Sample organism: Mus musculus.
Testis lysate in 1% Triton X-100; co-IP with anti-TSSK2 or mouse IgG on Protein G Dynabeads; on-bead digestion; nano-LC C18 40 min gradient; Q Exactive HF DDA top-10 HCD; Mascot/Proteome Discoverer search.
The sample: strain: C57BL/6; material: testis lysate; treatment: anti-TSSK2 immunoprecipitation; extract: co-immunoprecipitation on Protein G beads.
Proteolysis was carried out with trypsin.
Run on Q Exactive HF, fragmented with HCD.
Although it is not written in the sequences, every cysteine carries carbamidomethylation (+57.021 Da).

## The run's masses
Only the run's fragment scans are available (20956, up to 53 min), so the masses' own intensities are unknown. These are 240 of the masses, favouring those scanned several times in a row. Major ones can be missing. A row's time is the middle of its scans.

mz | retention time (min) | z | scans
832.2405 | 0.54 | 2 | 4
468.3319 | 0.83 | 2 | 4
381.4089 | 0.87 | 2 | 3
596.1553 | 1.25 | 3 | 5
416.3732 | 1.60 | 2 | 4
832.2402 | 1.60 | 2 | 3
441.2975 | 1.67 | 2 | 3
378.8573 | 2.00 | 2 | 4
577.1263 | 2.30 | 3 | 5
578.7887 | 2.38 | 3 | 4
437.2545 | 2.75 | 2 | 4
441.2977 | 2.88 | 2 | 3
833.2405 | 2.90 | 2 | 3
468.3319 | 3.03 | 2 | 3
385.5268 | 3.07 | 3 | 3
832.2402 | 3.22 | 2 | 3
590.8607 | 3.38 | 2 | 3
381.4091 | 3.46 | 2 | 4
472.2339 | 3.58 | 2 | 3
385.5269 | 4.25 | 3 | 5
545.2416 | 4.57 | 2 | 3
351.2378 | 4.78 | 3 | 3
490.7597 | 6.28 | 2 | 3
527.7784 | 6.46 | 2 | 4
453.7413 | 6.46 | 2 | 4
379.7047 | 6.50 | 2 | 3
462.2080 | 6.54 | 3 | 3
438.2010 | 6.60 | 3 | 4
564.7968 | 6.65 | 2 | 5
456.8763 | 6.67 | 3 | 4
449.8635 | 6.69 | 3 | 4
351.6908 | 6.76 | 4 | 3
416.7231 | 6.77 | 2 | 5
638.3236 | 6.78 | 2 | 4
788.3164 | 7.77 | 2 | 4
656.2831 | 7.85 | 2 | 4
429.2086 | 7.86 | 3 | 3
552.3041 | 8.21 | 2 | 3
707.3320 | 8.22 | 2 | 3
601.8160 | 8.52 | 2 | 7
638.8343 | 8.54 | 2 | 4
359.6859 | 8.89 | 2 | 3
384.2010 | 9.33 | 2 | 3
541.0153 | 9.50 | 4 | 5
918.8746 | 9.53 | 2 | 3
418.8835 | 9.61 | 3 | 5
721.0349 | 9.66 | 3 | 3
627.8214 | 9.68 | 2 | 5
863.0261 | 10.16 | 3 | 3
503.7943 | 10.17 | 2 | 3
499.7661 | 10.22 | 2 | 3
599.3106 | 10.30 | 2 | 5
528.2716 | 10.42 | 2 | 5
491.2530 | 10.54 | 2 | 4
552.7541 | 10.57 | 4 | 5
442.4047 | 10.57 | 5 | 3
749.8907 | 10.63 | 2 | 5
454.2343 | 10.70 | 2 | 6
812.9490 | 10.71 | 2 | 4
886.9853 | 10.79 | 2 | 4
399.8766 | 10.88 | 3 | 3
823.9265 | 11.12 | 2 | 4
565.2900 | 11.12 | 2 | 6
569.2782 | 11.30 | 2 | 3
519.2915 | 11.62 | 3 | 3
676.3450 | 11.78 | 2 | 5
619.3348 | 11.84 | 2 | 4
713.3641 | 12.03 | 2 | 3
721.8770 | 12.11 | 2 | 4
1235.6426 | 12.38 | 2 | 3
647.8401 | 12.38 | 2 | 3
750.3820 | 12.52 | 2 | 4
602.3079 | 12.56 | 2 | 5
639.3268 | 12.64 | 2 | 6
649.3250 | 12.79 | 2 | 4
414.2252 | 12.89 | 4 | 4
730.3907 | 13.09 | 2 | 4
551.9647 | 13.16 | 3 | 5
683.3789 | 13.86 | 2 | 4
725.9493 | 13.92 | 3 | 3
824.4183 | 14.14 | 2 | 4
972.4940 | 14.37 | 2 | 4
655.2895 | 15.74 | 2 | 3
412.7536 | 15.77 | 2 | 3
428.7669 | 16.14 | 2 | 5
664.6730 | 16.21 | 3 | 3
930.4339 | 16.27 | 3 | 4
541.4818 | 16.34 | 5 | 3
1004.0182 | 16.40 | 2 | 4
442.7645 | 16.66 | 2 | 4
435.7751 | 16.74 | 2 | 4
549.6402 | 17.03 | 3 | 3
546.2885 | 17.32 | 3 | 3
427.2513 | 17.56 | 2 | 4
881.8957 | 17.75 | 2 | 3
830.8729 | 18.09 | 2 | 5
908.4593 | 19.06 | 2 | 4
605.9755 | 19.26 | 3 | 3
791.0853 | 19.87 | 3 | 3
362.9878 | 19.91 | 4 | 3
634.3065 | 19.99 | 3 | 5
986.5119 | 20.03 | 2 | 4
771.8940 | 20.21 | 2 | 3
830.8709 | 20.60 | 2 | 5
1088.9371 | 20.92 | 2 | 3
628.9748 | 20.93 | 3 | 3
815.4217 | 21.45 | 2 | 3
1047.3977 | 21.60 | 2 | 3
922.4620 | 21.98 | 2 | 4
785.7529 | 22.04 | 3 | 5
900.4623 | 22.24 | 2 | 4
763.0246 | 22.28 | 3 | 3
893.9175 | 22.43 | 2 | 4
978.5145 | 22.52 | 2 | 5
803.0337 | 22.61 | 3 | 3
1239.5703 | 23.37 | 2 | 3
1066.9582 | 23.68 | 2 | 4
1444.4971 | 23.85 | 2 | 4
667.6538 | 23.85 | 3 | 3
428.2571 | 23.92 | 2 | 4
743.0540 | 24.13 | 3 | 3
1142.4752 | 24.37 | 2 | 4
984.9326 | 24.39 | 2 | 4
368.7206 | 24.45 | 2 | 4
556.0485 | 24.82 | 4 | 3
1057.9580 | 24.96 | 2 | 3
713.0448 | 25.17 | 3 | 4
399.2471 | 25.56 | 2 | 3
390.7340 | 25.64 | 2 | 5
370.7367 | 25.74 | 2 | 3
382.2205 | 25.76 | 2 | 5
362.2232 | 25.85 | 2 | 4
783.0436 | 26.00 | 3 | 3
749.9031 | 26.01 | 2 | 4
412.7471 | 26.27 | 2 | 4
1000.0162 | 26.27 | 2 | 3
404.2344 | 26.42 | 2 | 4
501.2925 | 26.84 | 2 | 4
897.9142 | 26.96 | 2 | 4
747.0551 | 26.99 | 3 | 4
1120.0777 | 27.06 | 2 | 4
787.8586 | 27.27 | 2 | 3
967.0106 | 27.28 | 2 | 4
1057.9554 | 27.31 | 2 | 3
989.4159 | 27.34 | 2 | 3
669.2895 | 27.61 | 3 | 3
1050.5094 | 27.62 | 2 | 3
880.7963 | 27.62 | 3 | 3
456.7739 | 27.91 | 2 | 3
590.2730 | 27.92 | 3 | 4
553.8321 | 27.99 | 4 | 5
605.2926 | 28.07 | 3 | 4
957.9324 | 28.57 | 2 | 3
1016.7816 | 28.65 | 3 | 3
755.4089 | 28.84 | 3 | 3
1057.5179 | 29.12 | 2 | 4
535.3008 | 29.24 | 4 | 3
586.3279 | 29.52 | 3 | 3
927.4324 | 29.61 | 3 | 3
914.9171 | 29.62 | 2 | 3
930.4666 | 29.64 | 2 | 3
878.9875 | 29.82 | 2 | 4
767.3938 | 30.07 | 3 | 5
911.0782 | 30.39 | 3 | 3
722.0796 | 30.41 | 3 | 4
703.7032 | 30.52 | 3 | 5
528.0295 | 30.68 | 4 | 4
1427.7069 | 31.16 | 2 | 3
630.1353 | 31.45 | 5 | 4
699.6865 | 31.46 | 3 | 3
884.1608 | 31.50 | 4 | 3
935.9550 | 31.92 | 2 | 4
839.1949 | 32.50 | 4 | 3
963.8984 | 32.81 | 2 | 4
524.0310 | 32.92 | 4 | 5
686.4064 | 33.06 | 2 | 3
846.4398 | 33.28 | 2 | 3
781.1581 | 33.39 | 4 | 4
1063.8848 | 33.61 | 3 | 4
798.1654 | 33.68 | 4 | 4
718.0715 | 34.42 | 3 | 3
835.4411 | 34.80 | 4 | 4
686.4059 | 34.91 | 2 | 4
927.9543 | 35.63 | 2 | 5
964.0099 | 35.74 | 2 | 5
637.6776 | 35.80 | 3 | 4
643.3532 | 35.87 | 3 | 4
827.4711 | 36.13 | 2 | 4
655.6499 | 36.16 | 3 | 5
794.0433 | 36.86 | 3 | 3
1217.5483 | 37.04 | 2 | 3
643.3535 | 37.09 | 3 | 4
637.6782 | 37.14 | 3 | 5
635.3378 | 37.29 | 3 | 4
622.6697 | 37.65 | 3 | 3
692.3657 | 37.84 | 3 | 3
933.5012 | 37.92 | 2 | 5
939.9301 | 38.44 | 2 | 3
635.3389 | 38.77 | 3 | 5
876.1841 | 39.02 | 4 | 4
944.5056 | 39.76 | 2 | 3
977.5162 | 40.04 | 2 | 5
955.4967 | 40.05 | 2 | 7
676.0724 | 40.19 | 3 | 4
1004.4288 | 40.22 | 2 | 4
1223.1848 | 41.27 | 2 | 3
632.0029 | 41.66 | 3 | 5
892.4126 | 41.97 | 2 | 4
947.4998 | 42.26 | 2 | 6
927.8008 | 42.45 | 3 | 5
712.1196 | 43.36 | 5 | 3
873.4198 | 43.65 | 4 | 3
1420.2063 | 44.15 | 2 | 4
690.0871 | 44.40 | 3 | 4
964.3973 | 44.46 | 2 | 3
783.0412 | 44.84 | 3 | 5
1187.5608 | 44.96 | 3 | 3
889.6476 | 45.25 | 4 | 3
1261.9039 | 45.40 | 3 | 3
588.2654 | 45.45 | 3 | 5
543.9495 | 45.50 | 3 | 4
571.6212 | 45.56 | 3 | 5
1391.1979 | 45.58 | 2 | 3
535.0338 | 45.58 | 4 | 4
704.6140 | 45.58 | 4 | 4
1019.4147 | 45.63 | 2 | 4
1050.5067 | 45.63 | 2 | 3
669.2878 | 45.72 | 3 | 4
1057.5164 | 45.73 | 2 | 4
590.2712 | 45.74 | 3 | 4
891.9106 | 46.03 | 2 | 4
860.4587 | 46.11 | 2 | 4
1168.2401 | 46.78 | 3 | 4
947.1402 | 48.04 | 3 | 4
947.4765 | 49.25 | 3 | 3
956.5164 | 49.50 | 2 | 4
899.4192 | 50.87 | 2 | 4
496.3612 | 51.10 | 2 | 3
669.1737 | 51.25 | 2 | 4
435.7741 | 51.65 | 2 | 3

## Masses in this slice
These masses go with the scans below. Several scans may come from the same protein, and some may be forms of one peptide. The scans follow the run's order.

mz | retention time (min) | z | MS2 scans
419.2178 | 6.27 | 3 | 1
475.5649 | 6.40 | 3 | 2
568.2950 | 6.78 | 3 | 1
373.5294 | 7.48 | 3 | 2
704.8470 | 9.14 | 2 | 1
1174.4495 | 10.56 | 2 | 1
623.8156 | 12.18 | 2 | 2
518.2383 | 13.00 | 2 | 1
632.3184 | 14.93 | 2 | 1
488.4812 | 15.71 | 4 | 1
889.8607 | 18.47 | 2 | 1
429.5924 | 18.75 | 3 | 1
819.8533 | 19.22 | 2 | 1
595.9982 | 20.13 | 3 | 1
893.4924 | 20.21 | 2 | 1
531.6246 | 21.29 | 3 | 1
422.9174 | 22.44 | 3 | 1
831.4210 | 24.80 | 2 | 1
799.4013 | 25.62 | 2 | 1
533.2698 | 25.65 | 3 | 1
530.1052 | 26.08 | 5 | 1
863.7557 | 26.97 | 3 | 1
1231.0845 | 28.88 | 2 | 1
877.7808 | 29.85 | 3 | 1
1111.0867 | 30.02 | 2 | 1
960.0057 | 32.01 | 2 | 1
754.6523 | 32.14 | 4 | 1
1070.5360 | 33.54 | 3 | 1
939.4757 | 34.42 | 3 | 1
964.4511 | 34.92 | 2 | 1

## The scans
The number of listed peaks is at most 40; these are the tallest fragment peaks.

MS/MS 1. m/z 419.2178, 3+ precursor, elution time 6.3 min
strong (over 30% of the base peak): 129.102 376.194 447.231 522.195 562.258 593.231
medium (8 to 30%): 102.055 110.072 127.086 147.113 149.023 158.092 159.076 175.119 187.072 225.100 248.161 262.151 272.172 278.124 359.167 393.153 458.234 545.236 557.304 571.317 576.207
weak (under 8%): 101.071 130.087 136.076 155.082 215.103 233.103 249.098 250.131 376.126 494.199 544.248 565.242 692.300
Interpretation: SHDSKTSQLPR
Confidence in the match: 0.60
Peak labels: 175.119 y1 | 272.172 y2 | 225.100 b2 | 158.092 y1-NH3 | 101.071 Q immonium | 110.072 H immonium

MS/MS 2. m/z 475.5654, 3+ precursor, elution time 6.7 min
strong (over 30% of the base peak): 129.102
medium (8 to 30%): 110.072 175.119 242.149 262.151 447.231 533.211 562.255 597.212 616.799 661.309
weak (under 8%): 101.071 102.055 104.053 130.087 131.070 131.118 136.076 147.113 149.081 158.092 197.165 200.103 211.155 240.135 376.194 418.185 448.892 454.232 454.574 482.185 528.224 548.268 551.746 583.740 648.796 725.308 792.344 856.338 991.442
Interpretation: KLQAQMKDCM(+15.99)R
Confidence in the match: 0.99
Peak labels: 175.119 y1 | 482.185 y3 | 597.212 y4 | 725.308 y5 | 528.224 y8 2+ | 648.796 y10 2+ | 158.092 y1-NH3 | 418.185 y3-CH4SO | 533.211 y4-CH4SO | 661.309 y5-CH4SO | 792.344 y6-CH4SO | 991.442 y8-CH4SO | 583.740 y9-NH3 2+ | 616.799 y10-CH4SO 2+ | 454.232 prec-CH4SO 3+ | 101.071 Q immonium | 104.053 M immonium

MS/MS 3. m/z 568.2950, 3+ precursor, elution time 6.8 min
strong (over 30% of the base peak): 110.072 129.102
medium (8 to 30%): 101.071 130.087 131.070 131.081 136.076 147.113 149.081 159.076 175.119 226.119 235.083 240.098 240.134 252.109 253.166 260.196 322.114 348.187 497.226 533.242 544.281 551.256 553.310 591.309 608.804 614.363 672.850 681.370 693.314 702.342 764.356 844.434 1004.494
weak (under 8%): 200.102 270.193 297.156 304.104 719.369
Interpretation: KEQANKGDLQGSVGGSK
Confidence in the match: 0.90
Peak labels: 147.113 y1 | 348.187 y4 | 591.309 y7 | 719.369 y8 | 1004.494 y11 | 129.102 y1-H2O | 130.087 y1-NH3 | 702.342 y8-NH3 | 240.134 b2-H2O | 681.370 b6-H2O | 101.071 Q immonium

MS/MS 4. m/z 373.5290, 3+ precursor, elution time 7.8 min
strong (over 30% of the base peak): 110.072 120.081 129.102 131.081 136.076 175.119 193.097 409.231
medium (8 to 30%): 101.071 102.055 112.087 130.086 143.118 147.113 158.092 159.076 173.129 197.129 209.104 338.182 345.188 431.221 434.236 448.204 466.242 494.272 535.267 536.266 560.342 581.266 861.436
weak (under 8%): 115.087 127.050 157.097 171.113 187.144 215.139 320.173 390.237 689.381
Interpretation: SAVGDEGLKDK
Confidence in the match: 0.99
Peak labels: 147.113 y1 | 390.237 y3 | 560.342 y5 | 689.381 y6 | 861.436 y8 | 431.221 y8 2+ | 159.076 b2 | 129.102 y1-H2O | 130.086 y1-NH3 | 131.081 a2 | 102.055 E immonium

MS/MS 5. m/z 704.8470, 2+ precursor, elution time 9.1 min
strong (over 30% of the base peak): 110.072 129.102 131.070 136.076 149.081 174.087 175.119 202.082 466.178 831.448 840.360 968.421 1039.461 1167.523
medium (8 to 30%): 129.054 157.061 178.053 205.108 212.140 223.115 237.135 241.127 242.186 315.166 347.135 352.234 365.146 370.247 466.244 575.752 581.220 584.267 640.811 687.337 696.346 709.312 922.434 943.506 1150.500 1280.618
Relative to scan 2, this peptide measures about 15.99 Da lighter. Shared peaks include that scan's y1. Shifted by that mass, divided by the ion's charge: that scan's y4 to 581.220, y5 to 709.312, y10 2+ to 640.811.
Interpretation: KLQAQMKDCMR
Confidence in the match: 0.99
Peak labels: 175.119 y1 | 581.220 y4 | 709.312 y5 | 840.360 y6 | 968.421 y7 | 1039.461 y8 | 1167.523 y9 | 584.267 y9 2+ | 1280.618 y10 | 640.811 y10 2+ | 242.186 b2 | 370.247 b3 | 943.506 b8 | 1150.500 y9-NH3 | 575.752 y9-NH3 2+ | 352.234 b3-H2O | 696.346 prec-NH3 2+

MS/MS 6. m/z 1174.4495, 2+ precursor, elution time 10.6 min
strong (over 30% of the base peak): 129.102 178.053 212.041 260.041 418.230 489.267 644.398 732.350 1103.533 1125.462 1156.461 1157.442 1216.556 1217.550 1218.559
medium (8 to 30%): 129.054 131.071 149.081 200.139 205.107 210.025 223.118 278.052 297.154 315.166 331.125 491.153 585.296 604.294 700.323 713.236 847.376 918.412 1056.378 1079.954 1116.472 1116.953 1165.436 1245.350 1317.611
Interpretation: GTGDCS(+79.97)DEEVDGKADGADAKAAE
Confidence in the match: 0.95
Peak labels: 418.230 y4 | 489.267 y5 | 604.294 y6 | 732.350 y8 | 847.376 y9 | 918.412 y10 | 1103.533 y12 | 1218.559 y13 | 1317.611 y14 | 331.125 b4 | 491.153 b5 | 1245.350 b11 | 1125.462 prec-H3PO4 2+ | 1165.436 prec-H2O 2+ | 315.166 internal KAD

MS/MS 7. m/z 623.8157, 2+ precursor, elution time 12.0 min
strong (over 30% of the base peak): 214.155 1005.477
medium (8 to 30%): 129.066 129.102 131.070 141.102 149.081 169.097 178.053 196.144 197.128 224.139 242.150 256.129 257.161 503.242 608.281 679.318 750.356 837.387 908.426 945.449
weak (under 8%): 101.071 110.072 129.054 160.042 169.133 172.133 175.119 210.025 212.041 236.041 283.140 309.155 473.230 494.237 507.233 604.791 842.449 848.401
Interpretation: QIPASAATMNSR
Confidence in the match: 0.99
Peak labels: 175.119 y1 | 507.233 y4 | 608.281 y5 | 679.318 y6 | 750.356 y7 | 837.387 y8 | 908.426 y9 | 1005.477 y10 | 503.242 y10 2+ | 242.150 b2 | 494.237 y10-H2O 2+ | 224.139 b2-H2O | 101.071 a1 | 214.155 a2 | 141.102 internal PA-CO | 169.097 internal PA | 256.129 internal PAS

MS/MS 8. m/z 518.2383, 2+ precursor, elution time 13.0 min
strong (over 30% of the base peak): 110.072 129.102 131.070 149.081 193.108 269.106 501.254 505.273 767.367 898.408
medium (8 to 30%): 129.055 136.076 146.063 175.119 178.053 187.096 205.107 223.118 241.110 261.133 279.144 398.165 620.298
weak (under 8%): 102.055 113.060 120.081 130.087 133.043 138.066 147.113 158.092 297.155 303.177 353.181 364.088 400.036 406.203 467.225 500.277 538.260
Interpretation: HMFDVSSGR
Confidence in the match: 0.99
Peak labels: 175.119 y1 | 406.203 y4 | 505.273 y5 | 620.298 y6 | 767.367 y7 | 898.408 y8 | 269.106 b2 | 158.092 y1-NH3 | 398.165 b3-H2O | 241.110 a2 | 110.072 H immonium | 120.081 F immonium

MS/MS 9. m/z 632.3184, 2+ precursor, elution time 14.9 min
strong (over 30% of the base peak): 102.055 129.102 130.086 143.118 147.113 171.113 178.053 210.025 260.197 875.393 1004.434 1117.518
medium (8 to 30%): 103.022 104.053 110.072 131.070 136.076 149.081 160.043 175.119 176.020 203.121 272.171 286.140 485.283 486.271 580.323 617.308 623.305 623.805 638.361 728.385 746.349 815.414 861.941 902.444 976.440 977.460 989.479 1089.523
Interpretation: RISEMEEELK
Confidence in the match: 0.99
Peak labels: 147.113 y1 | 260.197 y2 | 486.271 b4 | 617.308 b5 | 746.349 b6 | 875.393 b7 | 1004.434 b8 | 1117.518 b9 | 129.102 y1-H2O | 130.086 y1-NH3 | 1089.523 y9-H2O | 976.440 a8 | 623.305 prec-H2O 2+ | 623.805 prec-NH3 2+ | 102.055 E immonium | 104.053 M immonium

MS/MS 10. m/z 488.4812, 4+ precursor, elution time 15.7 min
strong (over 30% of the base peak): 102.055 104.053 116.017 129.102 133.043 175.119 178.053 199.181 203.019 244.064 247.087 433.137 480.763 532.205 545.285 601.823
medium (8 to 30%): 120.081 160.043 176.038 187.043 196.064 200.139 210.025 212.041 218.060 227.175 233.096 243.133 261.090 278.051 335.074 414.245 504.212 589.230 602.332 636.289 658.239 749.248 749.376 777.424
Interpretation: MEDGVGCLETAEEAKRR
Confidence in the match: 0.99
Peak labels: 175.119 y1 | 480.763 y8 2+ | 545.285 y9 2+ | 601.823 y10 2+ | 261.090 b2 | 433.137 b4 | 532.205 b5 | 589.230 b6 | 233.096 a2 | 504.212 a5 | 102.055 E immonium | 104.053 M immonium | 133.043 C(cam) immonium

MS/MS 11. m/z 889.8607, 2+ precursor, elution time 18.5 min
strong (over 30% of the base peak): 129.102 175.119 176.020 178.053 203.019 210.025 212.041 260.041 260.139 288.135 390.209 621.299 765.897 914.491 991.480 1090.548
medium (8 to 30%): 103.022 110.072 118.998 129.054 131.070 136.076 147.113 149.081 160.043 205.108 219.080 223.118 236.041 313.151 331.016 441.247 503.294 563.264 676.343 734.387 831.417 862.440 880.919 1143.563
Interpretation: none found

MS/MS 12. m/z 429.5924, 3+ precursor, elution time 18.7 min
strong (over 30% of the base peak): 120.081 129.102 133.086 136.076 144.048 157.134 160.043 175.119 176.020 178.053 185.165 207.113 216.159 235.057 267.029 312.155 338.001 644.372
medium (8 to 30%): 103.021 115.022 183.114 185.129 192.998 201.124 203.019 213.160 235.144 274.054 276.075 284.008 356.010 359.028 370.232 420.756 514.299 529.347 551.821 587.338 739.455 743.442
Interpretation: LAYVTPTIPRR
Confidence in the match: 0.99
Peak labels: 175.119 y1 | 739.455 y6 | 370.232 y6 2+ | 420.756 y7 2+ | 551.821 y9 2+ | 587.338 y10 2+ | 185.129 b2 | 157.134 a2 | 136.076 Y immonium

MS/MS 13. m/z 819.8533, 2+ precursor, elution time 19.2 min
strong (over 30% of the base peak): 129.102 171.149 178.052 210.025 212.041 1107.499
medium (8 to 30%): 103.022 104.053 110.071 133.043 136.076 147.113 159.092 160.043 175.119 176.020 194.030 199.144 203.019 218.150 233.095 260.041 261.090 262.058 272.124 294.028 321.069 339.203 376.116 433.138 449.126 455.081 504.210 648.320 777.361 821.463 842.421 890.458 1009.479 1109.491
Interpretation: MEDGVGCLETAEEAK
Confidence in the match: 0.99
Peak labels: 147.113 y1 | 218.150 y2 | 648.320 y6 | 777.361 y7 | 1107.499 y10 | 261.090 b2 | 376.116 b3 | 433.138 b4 | 129.102 y1-H2O | 233.095 a2 | 272.124 internal DGV | 504.210 internal CLET | 104.053 M immonium | 133.043 C(cam) immonium

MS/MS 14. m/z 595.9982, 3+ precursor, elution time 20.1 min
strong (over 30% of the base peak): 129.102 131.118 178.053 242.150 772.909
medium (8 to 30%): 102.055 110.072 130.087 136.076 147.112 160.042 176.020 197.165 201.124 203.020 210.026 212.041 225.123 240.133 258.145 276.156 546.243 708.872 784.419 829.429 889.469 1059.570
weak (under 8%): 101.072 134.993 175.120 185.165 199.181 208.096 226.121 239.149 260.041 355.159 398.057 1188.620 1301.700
Interpretation: LQKDLEGLSQRLEEK
Confidence in the match: 0.99
Peak labels: 147.112 y1 | 276.156 y2 | 889.469 y7 | 1059.570 y9 | 1188.620 y10 | 1301.700 y11 | 708.872 y12 2+ | 772.909 y13 2+ | 242.150 b2 | 784.419 b7 | 129.102 y1-H2O | 130.087 y1-NH3 | 258.145 y2-H2O | 225.123 b2-NH3 | 101.072 Q immonium | 102.055 E immonium

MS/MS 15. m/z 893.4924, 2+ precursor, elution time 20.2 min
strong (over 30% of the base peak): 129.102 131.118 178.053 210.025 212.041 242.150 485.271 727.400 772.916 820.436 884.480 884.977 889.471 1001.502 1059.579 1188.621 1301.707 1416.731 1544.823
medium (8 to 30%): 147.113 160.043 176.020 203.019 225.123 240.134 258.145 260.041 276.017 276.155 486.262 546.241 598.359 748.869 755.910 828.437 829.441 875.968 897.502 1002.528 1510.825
Same neutral mass as scan 14, in a different charge state and at about the same time. Recurring here: that scan's b2, y1, y2, y7, y9, y10, y11 and y13 2+.
Interpretation: LQKDLEGLSQRLEEK
Confidence in the match: 0.99
Peak labels: 147.113 y1 | 276.155 y2 | 889.471 y7 | 1059.579 y9 | 1188.621 y10 | 1301.707 y11 | 1416.731 y12 | 1544.823 y13 | 772.916 y13 2+ | 242.150 b2 | 485.271 b4 | 598.359 b5 | 727.400 b6 | 897.502 b8 | 1510.825 b13 | 755.910 b13 2+ | 820.436 b14 2+ | 129.102 y1-H2O | 258.145 y2-H2O | 828.437 y14-NH3 2+ | 225.123 b2-NH3 | 884.480 prec-H2O 2+ | 884.977 prec-NH3 2+

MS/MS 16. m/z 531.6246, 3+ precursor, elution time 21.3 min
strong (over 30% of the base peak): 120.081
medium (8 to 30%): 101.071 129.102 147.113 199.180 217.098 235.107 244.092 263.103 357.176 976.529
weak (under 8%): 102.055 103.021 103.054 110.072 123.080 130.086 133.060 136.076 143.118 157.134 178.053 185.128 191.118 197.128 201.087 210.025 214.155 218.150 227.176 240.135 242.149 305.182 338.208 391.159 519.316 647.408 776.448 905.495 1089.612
Interpretation: FDQLLAEEKTISAK
Confidence in the match: 0.99
Peak labels: 147.113 y1 | 218.150 y2 | 305.182 y3 | 519.316 y5 | 647.408 y6 | 776.448 y7 | 905.495 y8 | 976.529 y9 | 1089.612 y10 | 263.103 b2 | 391.159 b3 | 129.102 y1-H2O | 130.086 y1-NH3 | 235.107 a2 | 157.134 internal LA-CO | 185.128 internal LA | 199.180 internal LL-CO | 201.087 internal AE | 214.155 internal QL-CO | 227.176 internal LL | 242.149 internal QL | 244.092 internal DQ | 357.176 internal DQL | 101.071 Q immonium | 102.055 E immonium | 120.081 F immonium

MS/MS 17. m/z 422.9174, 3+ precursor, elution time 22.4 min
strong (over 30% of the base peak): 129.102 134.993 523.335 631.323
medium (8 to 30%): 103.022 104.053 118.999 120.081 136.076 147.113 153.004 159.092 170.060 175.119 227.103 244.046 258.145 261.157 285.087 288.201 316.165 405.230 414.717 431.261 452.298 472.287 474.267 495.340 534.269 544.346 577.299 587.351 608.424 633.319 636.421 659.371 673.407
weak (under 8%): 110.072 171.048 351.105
Interpretation: RVPVALPEMVR
Confidence in the match: 0.99
Peak labels: 175.119 y1 | 405.230 y3 | 534.269 y4 | 631.323 y5 | 316.165 y5 2+ | 452.298 b4 | 523.335 b5 | 636.421 b6 | 120.081 b2-NH3 2+ | 495.340 a5 | 608.424 a6 | 227.103 internal PE | 104.053 M immonium

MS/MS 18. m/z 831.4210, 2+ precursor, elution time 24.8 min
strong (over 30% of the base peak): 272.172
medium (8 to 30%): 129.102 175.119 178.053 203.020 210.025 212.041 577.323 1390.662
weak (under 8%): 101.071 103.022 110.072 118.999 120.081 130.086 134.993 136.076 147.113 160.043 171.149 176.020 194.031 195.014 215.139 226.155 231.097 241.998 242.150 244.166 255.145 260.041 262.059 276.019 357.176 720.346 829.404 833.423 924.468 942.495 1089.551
Interpretation: LQDTQDKLFWDPR
Confidence in the match: 0.99
Peak labels: 175.119 y1 | 272.172 y2 | 720.346 y5 | 833.423 y6 | 242.150 b2 | 357.176 b3 | 829.404 b7 | 942.495 b8 | 1089.551 b9 | 1390.662 b11 | 255.145 y2-NH3 | 101.071 Q immonium | 120.081 F immonium

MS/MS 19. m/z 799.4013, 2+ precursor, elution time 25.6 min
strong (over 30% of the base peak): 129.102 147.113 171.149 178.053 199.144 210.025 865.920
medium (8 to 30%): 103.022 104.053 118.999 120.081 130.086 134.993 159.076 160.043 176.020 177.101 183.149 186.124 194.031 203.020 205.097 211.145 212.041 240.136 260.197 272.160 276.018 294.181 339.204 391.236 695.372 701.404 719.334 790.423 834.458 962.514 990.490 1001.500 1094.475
Interpretation: GFMDGKQACVLMIK
Confidence in the match: 0.99
Peak labels: 147.113 y1 | 260.197 y2 | 391.236 y3 | 834.458 y7 | 962.514 y8 | 205.097 b2 | 1094.475 b10 | 129.102 y1-H2O | 130.086 y1-NH3 | 177.101 a2 | 104.053 M immonium | 120.081 F immonium

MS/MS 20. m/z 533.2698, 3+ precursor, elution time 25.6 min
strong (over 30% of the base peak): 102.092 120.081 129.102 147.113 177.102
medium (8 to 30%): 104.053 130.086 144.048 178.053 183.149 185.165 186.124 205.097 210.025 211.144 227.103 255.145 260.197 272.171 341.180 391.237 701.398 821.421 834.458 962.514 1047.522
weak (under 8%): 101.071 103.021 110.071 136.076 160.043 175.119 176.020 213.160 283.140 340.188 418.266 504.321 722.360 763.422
Same neutral mass as scan 19, at another charge and at about the same time. Recurring here: that scan's b2, y1, y2, y3, y7 and y8.
Interpretation: GFMDGKQACVLMIK
Confidence in the match: 0.99
Peak labels: 147.113 y1 | 260.197 y2 | 391.237 y3 | 504.321 y4 | 763.422 y6 | 834.458 y7 | 962.514 y8 | 205.097 b2 | 129.102 y1-H2O | 130.086 y1-NH3 | 177.102 a2 | 185.165 internal VL-CO | 186.124 internal GK | 213.160 internal VL | 101.071 Q immonium | 104.053 M immonium | 120.081 F immonium

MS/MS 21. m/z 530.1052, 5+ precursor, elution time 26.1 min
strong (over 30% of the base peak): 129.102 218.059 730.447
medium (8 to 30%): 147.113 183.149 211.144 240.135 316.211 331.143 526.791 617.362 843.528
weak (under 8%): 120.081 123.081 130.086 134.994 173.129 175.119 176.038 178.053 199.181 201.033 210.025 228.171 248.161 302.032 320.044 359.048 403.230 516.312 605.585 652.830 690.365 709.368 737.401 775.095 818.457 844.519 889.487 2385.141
Interpretation: VKPLLNSIRHEDELLAKEAELTK
Confidence in the match: 0.90
Peak labels: 147.113 y1 | 248.161 y2 | 690.365 y6 | 818.457 y7 | 889.487 y8 | 228.171 b2 | 129.102 y1-H2O | 130.086 y1-NH3 | 211.144 b2-NH3

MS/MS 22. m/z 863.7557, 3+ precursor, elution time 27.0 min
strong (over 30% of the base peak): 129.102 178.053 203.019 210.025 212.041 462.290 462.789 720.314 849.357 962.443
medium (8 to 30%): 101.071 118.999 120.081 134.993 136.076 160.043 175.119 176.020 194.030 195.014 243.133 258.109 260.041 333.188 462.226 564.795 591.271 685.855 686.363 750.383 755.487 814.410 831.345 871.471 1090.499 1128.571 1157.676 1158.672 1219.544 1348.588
Interpretation: KKMQQNIQELEEQLEEEESAR
Confidence in the match: 0.99
Peak labels: 175.119 y1 | 333.188 y3 | 462.226 y4 | 591.271 y5 | 720.314 y6 | 849.357 y7 | 962.443 y8 | 1090.499 y9 | 1219.544 y10 | 1348.588 y11 | 129.102 b2 2+ | 871.471 b7 | 1128.571 b9 | 564.795 b9 2+ | 685.855 b11 2+ | 750.383 b12 2+ | 814.410 b13 2+ | 831.345 y7-H2O | 243.133 internal EL | 258.109 internal QE | 101.071 Q immonium | 686.363 b11 2+ isotope

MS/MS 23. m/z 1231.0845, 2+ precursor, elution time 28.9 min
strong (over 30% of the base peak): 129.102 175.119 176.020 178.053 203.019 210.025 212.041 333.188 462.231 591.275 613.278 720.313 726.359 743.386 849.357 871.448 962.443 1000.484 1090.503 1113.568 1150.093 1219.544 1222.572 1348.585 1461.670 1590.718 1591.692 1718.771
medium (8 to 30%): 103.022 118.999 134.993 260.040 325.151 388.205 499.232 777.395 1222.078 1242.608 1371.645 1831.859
Compared with scan 22, the neutral mass is about 128.09 Da lighter. Recurring here: scan 22's y4, y5, y6, y7, y8, y9, y10 and y11. Shifted by that mass: that scan's b7 to 743.386 (b6 here), b9 to 1000.484 (b8 here).
Interpretation: KMQQNIQELEEQLEEEESAR
Confidence in the match: 0.99
Peak labels: 175.119 y1 | 333.188 y3 | 462.231 y4 | 591.275 y5 | 720.313 y6 | 849.357 y7 | 962.443 y8 | 1090.503 y9 | 1219.544 y10 | 1348.585 y11 | 1461.670 y12 | 1590.718 y13 | 1718.771 y14 | 1831.859 y15 | 388.205 b3 | 743.386 b6 | 871.448 b7 | 1000.484 b8 | 1113.568 b9 | 1242.608 b10 | 1371.645 b11 | 499.232 b4-NH3 | 613.278 b5-NH3 | 726.359 b6-NH3 | 1222.078 prec-H2O 2+ | 1222.572 prec-NH3 2+

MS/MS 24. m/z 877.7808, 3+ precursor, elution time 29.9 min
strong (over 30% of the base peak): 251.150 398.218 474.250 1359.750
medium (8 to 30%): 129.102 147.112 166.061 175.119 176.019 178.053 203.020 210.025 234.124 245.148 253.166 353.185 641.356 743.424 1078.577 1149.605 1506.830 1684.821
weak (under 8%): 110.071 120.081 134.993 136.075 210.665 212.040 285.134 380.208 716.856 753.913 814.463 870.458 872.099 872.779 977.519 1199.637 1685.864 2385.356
Interpretation: IRELETQISELQEDLESERASR
Confidence in the match: 0.90
Peak labels: 175.119 y1 | 245.148 y4 2+ | 353.185 y6 2+ | 474.250 y8 2+ | 716.856 y12 2+ | 641.356 b5 | 870.458 b7 | 1199.637 b10 | 1684.821 b14 | 253.166 b2-NH3 | 872.099 prec-NH3 3+

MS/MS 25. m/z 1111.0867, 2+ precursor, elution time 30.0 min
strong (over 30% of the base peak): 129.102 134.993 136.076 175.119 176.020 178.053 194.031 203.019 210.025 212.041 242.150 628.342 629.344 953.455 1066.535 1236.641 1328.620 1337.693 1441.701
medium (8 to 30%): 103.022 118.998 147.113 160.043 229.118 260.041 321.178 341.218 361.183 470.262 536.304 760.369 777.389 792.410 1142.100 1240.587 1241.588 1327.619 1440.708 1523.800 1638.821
Interpretation: LQVELDSVTGLLSQSDSKSSK
Confidence in the match: 0.99
Peak labels: 147.113 y1 | 321.178 y3 | 536.304 y5 | 953.455 y9 | 1066.535 y10 | 1236.641 y12 | 1337.693 y13 | 1523.800 y15 | 1638.821 y16 | 242.150 b2 | 341.218 b3 | 470.262 b4 | 129.102 y1-H2O

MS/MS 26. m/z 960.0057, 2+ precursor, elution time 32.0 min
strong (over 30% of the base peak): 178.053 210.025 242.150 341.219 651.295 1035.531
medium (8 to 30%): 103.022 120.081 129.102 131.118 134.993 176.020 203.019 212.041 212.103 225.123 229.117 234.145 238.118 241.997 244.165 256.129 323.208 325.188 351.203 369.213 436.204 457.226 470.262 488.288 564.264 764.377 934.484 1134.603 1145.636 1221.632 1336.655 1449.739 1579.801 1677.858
Against scan 25, this peptide measures about 302.16 Da lighter. Shared peaks include that scan's b2, b3 and b4. Shifted by that mass: that scan's y5 to 234.145 (y2 here), y9 to 651.295 (y6 here), y10 to 764.377 (y7 here), y12 to 934.484 (y9 here), y13 to 1035.531 (y10 here).
Interpretation: LQVELDSVTGLLSQSDSK
Confidence in the match: 0.99
Peak labels: 234.145 y2 | 436.204 y4 | 564.264 y5 | 651.295 y6 | 764.377 y7 | 934.484 y9 | 1035.531 y10 | 1134.603 y11 | 1221.632 y12 | 1336.655 y13 | 1449.739 y14 | 1677.858 y16 | 242.150 b2 | 341.219 b3 | 470.262 b4 | 129.102 y1-H2O | 225.123 b2-NH3 | 323.208 b3-H2O | 229.117 internal VE | 457.226 internal VELD

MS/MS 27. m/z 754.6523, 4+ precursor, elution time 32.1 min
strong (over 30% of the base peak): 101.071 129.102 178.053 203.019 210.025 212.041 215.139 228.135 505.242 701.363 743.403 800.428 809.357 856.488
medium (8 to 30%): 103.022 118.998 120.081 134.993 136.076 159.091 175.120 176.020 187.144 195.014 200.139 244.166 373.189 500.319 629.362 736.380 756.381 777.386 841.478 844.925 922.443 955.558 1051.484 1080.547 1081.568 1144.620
Interpretation: KFNDPVVQSDMKLWPFQVINEAGKPK
Confidence in the match: 0.90
Peak labels: 244.166 y2 | 500.319 y5 | 629.362 y6 | 743.403 y7 | 856.488 y8 | 955.558 y9 | 505.242 b4 | 701.363 b6 | 800.428 b7 | 844.925 b14 2+ | 1080.547 b18 2+ | 129.102 y1-H2O | 373.189 b3-NH3 | 101.071 Q immonium | 120.081 F immonium | 159.091 W immonium

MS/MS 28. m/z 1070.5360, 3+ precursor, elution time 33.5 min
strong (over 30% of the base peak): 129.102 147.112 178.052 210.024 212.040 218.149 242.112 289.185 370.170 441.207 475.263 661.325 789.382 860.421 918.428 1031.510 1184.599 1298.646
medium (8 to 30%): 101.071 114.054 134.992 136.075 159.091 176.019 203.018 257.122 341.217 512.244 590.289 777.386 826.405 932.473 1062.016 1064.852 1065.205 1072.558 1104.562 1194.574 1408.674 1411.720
Interpretation: AQQAADK(+43.01)YLYVDKNFINNPLAQADWAAK
Confidence in the match: 0.30
Lower-ranked matches: AQQAADKYLYVDK(+43.01)NFINNPLAQADWAAK 0.05
The peaks do not settle the modification site.
Peak labels (top candidate): 147.112 y1 | 218.149 y2 | 289.185 y3 | 475.263 y4 | 590.289 y5 | 661.325 y6 | 789.382 y7 | 860.421 y8 | 1184.599 y11 | 1298.646 y12 | 1411.720 y13 | 826.405 b14 2+ | 129.102 y1-H2O | 370.170 b7-NH3 2+ | 1062.016 b18-NH3 2+ | 1064.852 prec-NH3 3+ | 257.122 internal QQ | 101.071 Q immonium | 136.075 Y immonium | 159.091 W immonium

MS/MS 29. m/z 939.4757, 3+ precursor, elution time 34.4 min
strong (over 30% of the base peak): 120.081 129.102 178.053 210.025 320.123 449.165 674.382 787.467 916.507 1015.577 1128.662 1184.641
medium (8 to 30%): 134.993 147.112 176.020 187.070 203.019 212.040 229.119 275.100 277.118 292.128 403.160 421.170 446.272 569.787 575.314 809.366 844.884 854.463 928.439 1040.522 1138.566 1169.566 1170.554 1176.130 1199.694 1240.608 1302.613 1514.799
Interpretation: N(+0.98)GFEPASLKEEVGEEAIVELVENGKK
Confidence in the match: 0.85
Peak labels: 147.112 y1 | 446.272 y4 | 575.314 y5 | 674.382 y6 | 787.467 y7 | 916.507 y8 | 1015.577 y9 | 1128.662 y10 | 1199.694 y11 | 1514.799 y14 | 1184.641 y22 2+ | 320.123 b3 | 449.165 b4 | 1302.613 b12 | 809.366 b15 2+ | 844.884 b16 2+ | 129.102 y1-H2O | 928.439 b9-NH3 | 292.128 a3 | 421.170 a4 | 187.070 internal GE | 229.119 internal EV | 277.118 internal FE | 120.081 F immonium

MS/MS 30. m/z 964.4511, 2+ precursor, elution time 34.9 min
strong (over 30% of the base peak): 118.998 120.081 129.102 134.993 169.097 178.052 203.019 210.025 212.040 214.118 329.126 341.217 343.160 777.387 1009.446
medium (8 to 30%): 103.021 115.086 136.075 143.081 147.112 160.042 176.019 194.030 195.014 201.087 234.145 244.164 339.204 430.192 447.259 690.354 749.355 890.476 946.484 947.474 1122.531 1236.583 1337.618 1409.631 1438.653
Interpretation: (+43.01)-VAEFTTNLMEEEEKSK
Confidence in the match: 0.80
Peak labels: 147.112 y1 | 234.145 y2 | 1009.446 y8 | 1122.531 y9 | 1236.583 y10 | 1337.618 y11 | 143.081 b1 | 214.118 b2 | 343.160 b3 | 129.102 y1-H2O | 115.086 a1 | 120.081 F immonium

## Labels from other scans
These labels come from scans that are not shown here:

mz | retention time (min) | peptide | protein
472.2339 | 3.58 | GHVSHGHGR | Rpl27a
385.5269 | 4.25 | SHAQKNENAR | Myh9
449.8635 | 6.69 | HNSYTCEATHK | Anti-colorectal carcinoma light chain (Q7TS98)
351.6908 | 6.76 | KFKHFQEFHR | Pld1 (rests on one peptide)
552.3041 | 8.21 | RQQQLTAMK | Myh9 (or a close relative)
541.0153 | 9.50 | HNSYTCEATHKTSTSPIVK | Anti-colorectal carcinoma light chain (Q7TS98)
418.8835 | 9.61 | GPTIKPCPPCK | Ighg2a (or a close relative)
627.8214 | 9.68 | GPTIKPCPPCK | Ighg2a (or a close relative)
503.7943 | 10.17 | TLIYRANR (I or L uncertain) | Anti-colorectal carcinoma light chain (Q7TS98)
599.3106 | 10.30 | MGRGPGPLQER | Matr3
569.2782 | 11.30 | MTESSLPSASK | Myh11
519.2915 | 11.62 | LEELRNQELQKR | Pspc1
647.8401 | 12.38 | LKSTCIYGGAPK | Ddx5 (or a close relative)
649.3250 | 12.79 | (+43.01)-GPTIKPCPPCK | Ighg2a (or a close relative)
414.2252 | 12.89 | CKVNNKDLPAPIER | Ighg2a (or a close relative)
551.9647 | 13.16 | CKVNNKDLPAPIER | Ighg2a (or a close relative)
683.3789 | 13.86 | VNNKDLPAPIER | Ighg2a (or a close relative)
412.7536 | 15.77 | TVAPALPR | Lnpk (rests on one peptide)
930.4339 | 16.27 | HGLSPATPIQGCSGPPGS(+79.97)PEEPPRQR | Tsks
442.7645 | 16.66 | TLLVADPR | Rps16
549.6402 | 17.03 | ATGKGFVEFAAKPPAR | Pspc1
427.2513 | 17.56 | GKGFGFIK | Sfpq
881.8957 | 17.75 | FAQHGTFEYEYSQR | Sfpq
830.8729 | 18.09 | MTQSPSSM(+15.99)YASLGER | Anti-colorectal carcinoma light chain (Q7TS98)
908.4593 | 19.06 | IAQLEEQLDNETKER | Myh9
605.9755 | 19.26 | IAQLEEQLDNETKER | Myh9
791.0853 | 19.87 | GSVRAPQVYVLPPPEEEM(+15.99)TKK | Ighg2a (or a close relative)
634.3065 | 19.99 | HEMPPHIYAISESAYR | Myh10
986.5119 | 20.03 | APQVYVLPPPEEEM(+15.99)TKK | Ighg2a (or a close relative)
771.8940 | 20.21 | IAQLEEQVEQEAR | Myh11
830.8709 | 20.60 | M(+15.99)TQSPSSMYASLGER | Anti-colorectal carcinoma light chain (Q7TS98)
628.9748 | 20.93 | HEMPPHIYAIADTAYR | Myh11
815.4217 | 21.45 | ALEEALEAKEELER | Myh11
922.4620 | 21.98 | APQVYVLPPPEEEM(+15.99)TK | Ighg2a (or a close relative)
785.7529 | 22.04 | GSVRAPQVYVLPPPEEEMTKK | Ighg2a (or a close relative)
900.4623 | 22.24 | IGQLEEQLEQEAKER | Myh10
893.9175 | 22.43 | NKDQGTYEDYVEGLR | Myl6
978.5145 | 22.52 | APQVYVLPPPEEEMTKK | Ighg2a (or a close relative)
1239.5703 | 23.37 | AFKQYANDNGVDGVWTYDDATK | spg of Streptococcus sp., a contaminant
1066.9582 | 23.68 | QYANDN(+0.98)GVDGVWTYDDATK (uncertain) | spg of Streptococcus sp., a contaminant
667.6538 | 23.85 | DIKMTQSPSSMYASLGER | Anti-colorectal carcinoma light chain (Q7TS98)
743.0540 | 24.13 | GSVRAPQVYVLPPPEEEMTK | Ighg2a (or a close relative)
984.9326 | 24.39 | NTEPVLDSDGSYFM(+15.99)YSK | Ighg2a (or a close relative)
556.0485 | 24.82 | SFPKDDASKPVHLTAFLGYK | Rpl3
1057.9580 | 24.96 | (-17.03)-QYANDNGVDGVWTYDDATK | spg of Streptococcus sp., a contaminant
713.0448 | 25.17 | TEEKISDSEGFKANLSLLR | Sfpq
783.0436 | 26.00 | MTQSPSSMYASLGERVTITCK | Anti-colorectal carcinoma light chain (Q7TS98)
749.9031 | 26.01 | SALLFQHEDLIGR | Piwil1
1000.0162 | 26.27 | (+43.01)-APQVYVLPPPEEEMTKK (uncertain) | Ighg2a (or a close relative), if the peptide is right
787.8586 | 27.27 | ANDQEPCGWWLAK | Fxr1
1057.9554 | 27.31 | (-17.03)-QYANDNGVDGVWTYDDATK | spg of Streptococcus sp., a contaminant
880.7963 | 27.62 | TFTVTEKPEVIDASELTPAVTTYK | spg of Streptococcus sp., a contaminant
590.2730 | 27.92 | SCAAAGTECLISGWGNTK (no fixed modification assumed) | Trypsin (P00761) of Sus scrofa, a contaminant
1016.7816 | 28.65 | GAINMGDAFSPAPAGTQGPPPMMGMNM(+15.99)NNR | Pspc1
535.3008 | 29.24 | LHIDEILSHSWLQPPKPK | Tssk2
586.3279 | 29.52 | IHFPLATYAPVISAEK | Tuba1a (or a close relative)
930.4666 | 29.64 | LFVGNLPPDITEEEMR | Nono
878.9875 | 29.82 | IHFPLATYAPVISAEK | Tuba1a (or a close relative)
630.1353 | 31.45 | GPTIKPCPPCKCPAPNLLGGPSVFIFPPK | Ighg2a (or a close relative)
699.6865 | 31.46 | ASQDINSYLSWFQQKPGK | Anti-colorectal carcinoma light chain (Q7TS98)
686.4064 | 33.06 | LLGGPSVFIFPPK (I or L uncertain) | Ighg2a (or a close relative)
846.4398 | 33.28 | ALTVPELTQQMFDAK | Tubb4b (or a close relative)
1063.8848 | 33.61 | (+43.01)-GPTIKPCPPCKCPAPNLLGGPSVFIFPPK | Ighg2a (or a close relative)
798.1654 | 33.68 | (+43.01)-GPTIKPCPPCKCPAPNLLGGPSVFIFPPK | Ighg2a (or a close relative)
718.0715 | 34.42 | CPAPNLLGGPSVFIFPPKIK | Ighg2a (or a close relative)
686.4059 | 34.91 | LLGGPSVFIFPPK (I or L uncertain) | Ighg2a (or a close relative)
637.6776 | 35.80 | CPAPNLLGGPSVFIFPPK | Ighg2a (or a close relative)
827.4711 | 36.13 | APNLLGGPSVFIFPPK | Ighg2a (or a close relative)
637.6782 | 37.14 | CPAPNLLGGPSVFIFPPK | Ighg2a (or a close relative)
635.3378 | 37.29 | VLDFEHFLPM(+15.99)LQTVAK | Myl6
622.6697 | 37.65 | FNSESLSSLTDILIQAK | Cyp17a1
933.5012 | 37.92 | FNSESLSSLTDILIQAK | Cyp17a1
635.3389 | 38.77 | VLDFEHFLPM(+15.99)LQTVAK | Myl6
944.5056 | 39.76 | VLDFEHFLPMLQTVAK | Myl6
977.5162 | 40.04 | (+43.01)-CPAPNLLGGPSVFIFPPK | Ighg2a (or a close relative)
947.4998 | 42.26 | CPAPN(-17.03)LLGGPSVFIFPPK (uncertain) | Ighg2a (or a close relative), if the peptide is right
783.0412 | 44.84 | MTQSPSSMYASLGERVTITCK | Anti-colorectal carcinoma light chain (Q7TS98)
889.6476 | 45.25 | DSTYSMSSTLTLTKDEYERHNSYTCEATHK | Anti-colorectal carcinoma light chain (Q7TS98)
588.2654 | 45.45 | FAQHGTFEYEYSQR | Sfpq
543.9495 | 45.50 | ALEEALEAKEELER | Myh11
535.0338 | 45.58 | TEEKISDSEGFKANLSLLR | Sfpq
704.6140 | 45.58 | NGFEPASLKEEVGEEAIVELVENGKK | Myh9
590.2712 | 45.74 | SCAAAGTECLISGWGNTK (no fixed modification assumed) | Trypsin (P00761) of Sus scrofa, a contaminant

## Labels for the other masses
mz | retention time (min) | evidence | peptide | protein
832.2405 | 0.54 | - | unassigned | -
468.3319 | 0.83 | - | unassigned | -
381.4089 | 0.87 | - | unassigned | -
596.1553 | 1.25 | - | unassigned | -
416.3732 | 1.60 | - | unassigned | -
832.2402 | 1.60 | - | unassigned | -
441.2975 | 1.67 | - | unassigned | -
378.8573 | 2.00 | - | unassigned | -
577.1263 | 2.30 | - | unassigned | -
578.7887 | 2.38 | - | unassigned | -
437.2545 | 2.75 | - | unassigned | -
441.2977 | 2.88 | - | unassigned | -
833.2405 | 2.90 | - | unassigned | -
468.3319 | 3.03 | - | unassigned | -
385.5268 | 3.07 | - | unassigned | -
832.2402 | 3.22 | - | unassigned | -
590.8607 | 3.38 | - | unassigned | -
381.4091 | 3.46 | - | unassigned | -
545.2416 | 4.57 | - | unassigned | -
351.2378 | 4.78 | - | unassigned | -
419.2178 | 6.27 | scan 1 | SHDSKTSQLPR (uncertain) | Myef2, if the peptide is right
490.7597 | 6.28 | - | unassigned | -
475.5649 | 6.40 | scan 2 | KLQAQMKDCM(+15.99)R | Myh9
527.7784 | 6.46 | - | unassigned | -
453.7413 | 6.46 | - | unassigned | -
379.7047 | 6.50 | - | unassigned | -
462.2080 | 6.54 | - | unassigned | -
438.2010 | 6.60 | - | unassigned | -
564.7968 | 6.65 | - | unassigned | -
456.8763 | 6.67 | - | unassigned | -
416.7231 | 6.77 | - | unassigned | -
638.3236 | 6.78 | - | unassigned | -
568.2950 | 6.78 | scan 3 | KEQANKGDLQGSVGGSK | Kiaa1210
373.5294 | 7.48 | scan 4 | SAVGDEGLKDK | Hspa1l
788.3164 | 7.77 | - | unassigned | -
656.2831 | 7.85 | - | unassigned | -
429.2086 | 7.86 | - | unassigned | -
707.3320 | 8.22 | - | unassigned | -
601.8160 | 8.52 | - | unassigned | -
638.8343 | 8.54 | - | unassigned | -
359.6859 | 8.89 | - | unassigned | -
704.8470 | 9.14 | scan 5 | KLQAQMKDCMR | Myh9
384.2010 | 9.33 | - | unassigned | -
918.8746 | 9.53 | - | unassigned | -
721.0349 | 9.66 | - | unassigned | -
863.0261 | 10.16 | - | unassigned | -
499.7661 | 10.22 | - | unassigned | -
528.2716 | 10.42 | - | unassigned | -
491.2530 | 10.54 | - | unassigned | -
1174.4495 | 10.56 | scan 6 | GTGDCS(+79.97)DEEVDGKADGADAKAAE | Myh9
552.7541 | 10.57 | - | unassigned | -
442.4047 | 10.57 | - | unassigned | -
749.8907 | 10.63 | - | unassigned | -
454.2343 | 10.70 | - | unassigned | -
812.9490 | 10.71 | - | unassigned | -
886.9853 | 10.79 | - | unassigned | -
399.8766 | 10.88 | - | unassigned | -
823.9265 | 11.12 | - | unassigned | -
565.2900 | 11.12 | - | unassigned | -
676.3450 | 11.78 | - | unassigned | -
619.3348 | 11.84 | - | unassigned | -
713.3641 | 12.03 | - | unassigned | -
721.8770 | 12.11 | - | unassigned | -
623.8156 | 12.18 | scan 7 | QIPASAATMNSR | Spata20
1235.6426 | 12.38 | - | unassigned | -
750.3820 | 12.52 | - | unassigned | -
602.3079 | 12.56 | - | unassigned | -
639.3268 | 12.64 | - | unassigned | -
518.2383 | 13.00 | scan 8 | HMFDVSSGR | Spata20
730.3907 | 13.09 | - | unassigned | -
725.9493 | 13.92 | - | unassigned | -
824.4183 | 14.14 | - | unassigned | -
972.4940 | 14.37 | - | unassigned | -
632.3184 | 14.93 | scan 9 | RISEMEEELK | Ppp1r12a
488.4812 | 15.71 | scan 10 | MEDGVGCLETAEEAKRR | Myh9
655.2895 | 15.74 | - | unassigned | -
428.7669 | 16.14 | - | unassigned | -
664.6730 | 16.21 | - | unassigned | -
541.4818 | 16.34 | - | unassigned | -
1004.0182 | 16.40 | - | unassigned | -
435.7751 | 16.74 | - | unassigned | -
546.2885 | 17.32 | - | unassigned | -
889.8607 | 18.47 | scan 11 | unassigned | -
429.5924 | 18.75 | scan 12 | LAYVTPTIPRR | Ppp1r12a
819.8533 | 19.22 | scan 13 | MEDGVGCLETAEEAK | Myh9
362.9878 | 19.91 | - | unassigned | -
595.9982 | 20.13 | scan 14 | LQKDLEGLSQRLEEK | Myh9
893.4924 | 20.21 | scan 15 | LQKDLEGLSQRLEEK | Myh9
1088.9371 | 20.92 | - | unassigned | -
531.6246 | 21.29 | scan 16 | FDQLLAEEKTISAK | Myh9
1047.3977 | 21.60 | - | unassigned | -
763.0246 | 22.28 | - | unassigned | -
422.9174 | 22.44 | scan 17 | RVPVALPEMVR | Spata20
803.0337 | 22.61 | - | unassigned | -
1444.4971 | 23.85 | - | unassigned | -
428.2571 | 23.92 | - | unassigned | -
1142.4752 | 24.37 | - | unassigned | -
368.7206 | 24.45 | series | probably an ethoxylated polymer, one of a series 44.026 Da apart in neutral mass | -
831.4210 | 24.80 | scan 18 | LQDTQDKLFWDPR | Spata20
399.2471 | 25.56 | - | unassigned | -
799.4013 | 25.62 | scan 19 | GFMDGKQACVLMIK | Myh9
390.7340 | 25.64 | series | probably an ethoxylated polymer, one of a series 44.026 Da apart in neutral mass | -
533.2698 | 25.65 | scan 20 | GFMDGKQACVLMIK | Myh9
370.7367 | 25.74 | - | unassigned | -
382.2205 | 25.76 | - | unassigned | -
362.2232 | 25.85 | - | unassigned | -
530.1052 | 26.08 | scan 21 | VKPLLNSIRHEDELLAKEAELTK | Myh9
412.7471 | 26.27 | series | probably an ethoxylated polymer, one of a series 44.026 Da apart in neutral mass | -
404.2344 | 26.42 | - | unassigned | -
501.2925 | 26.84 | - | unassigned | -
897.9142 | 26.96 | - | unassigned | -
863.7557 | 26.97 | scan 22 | KKMQQNIQELEEQLEEEESAR | Myh9
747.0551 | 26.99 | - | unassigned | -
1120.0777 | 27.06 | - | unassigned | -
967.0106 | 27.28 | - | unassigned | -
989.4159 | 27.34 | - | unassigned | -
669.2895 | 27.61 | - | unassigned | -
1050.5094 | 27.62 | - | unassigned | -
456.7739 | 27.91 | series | probably an ethoxylated polymer, one of a series 44.026 Da apart in neutral mass | -
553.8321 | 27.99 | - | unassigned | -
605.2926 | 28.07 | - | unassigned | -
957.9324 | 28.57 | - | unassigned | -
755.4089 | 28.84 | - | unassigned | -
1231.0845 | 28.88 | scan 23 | KMQQNIQELEEQLEEEESAR | Myh9
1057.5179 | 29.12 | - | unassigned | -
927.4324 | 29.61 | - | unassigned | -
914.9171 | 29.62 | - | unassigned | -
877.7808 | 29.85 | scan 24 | IRELETQISELQEDLESERASR | Myh9
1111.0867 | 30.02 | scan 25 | LQVELDSVTGLLSQSDSKSSK | Myh9
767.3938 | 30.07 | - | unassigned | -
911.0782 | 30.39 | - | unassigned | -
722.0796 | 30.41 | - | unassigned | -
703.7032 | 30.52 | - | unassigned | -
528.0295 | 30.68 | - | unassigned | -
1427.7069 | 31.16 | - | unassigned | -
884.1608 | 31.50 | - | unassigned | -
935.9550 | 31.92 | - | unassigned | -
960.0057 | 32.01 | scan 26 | LQVELDSVTGLLSQSDSK | Myh9
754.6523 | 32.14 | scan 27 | KFNDPVVQSDMKLWPFQVINEAGKPK | Hspa1l
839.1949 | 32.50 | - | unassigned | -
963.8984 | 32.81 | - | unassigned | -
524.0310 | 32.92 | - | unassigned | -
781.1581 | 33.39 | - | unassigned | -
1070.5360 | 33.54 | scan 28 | AQQAADK(+43.01)YLYVDKNFINNPLAQADWAAK (only a guess) | Myh9, if the peptide is right
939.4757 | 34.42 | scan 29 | N(+0.98)GFEPASLKEEVGEEAIVELVENGKK | Myh9
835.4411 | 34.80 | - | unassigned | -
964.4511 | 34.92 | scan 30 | (+43.01)-VAEFTTNLMEEEEKSK (uncertain) | Myh9, if the peptide is right
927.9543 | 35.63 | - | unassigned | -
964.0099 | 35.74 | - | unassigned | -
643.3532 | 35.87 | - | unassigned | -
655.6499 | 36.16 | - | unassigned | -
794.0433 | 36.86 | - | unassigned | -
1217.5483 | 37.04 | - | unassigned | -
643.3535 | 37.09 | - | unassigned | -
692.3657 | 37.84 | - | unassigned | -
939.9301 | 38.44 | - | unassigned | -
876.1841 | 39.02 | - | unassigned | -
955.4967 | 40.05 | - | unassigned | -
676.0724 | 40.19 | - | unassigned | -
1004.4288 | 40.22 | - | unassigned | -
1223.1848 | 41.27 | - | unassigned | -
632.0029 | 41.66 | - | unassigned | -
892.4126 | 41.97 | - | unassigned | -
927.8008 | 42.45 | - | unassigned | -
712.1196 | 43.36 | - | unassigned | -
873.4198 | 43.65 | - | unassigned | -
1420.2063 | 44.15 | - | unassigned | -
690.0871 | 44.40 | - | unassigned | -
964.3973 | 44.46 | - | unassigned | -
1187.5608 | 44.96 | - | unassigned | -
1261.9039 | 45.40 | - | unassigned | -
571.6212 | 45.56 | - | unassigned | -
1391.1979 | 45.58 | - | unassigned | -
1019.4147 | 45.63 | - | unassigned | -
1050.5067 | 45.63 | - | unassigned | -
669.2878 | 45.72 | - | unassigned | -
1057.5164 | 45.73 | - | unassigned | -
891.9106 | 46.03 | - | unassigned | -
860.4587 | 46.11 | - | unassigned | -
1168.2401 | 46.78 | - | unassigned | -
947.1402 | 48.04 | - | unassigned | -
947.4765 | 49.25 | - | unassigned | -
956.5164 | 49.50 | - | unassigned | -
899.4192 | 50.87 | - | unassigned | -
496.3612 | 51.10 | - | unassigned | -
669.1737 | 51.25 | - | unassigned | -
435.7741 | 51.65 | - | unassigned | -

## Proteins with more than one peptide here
- Scans 2, 5, 6, 10, 13, 14, 15, 16, 19, 20, 21, 22, 23, 24, 25, 26 and 29: 14 peptides of Myosin-9 (Myh9, Q8VDD5). These scans cover residues 39-64, 732-745, 834-856, 939-959, 1106-1127, 1278-1298, 1373-1404, 1446-1459, 1642-1652 and 1938-1960 of its 1960 residues. Scans 28 and 30 may belong here too.
- Scans 4 and 27: 2 peptides of Heat shock 70 kDa protein 1-like (Hspa1l, P16627). These scans cover residues 79-104 and 553-563 of its 641 residues.
- Scans 7, 8, 17 and 18: 4 peptides of Spermatogenesis-associated protein 20 (Spata20, Q80YT5). These scans cover residues 239-250, 546-554, 607-619 and 686-696 of its 790 residues.
- Scans 9 and 12: 2 peptides of Protein phosphatase 1 regulatory subunit 12A (Ppp1r12a, Q9DBR7). These scans cover residues 494-504 and 992-1001 of its 1029 residues.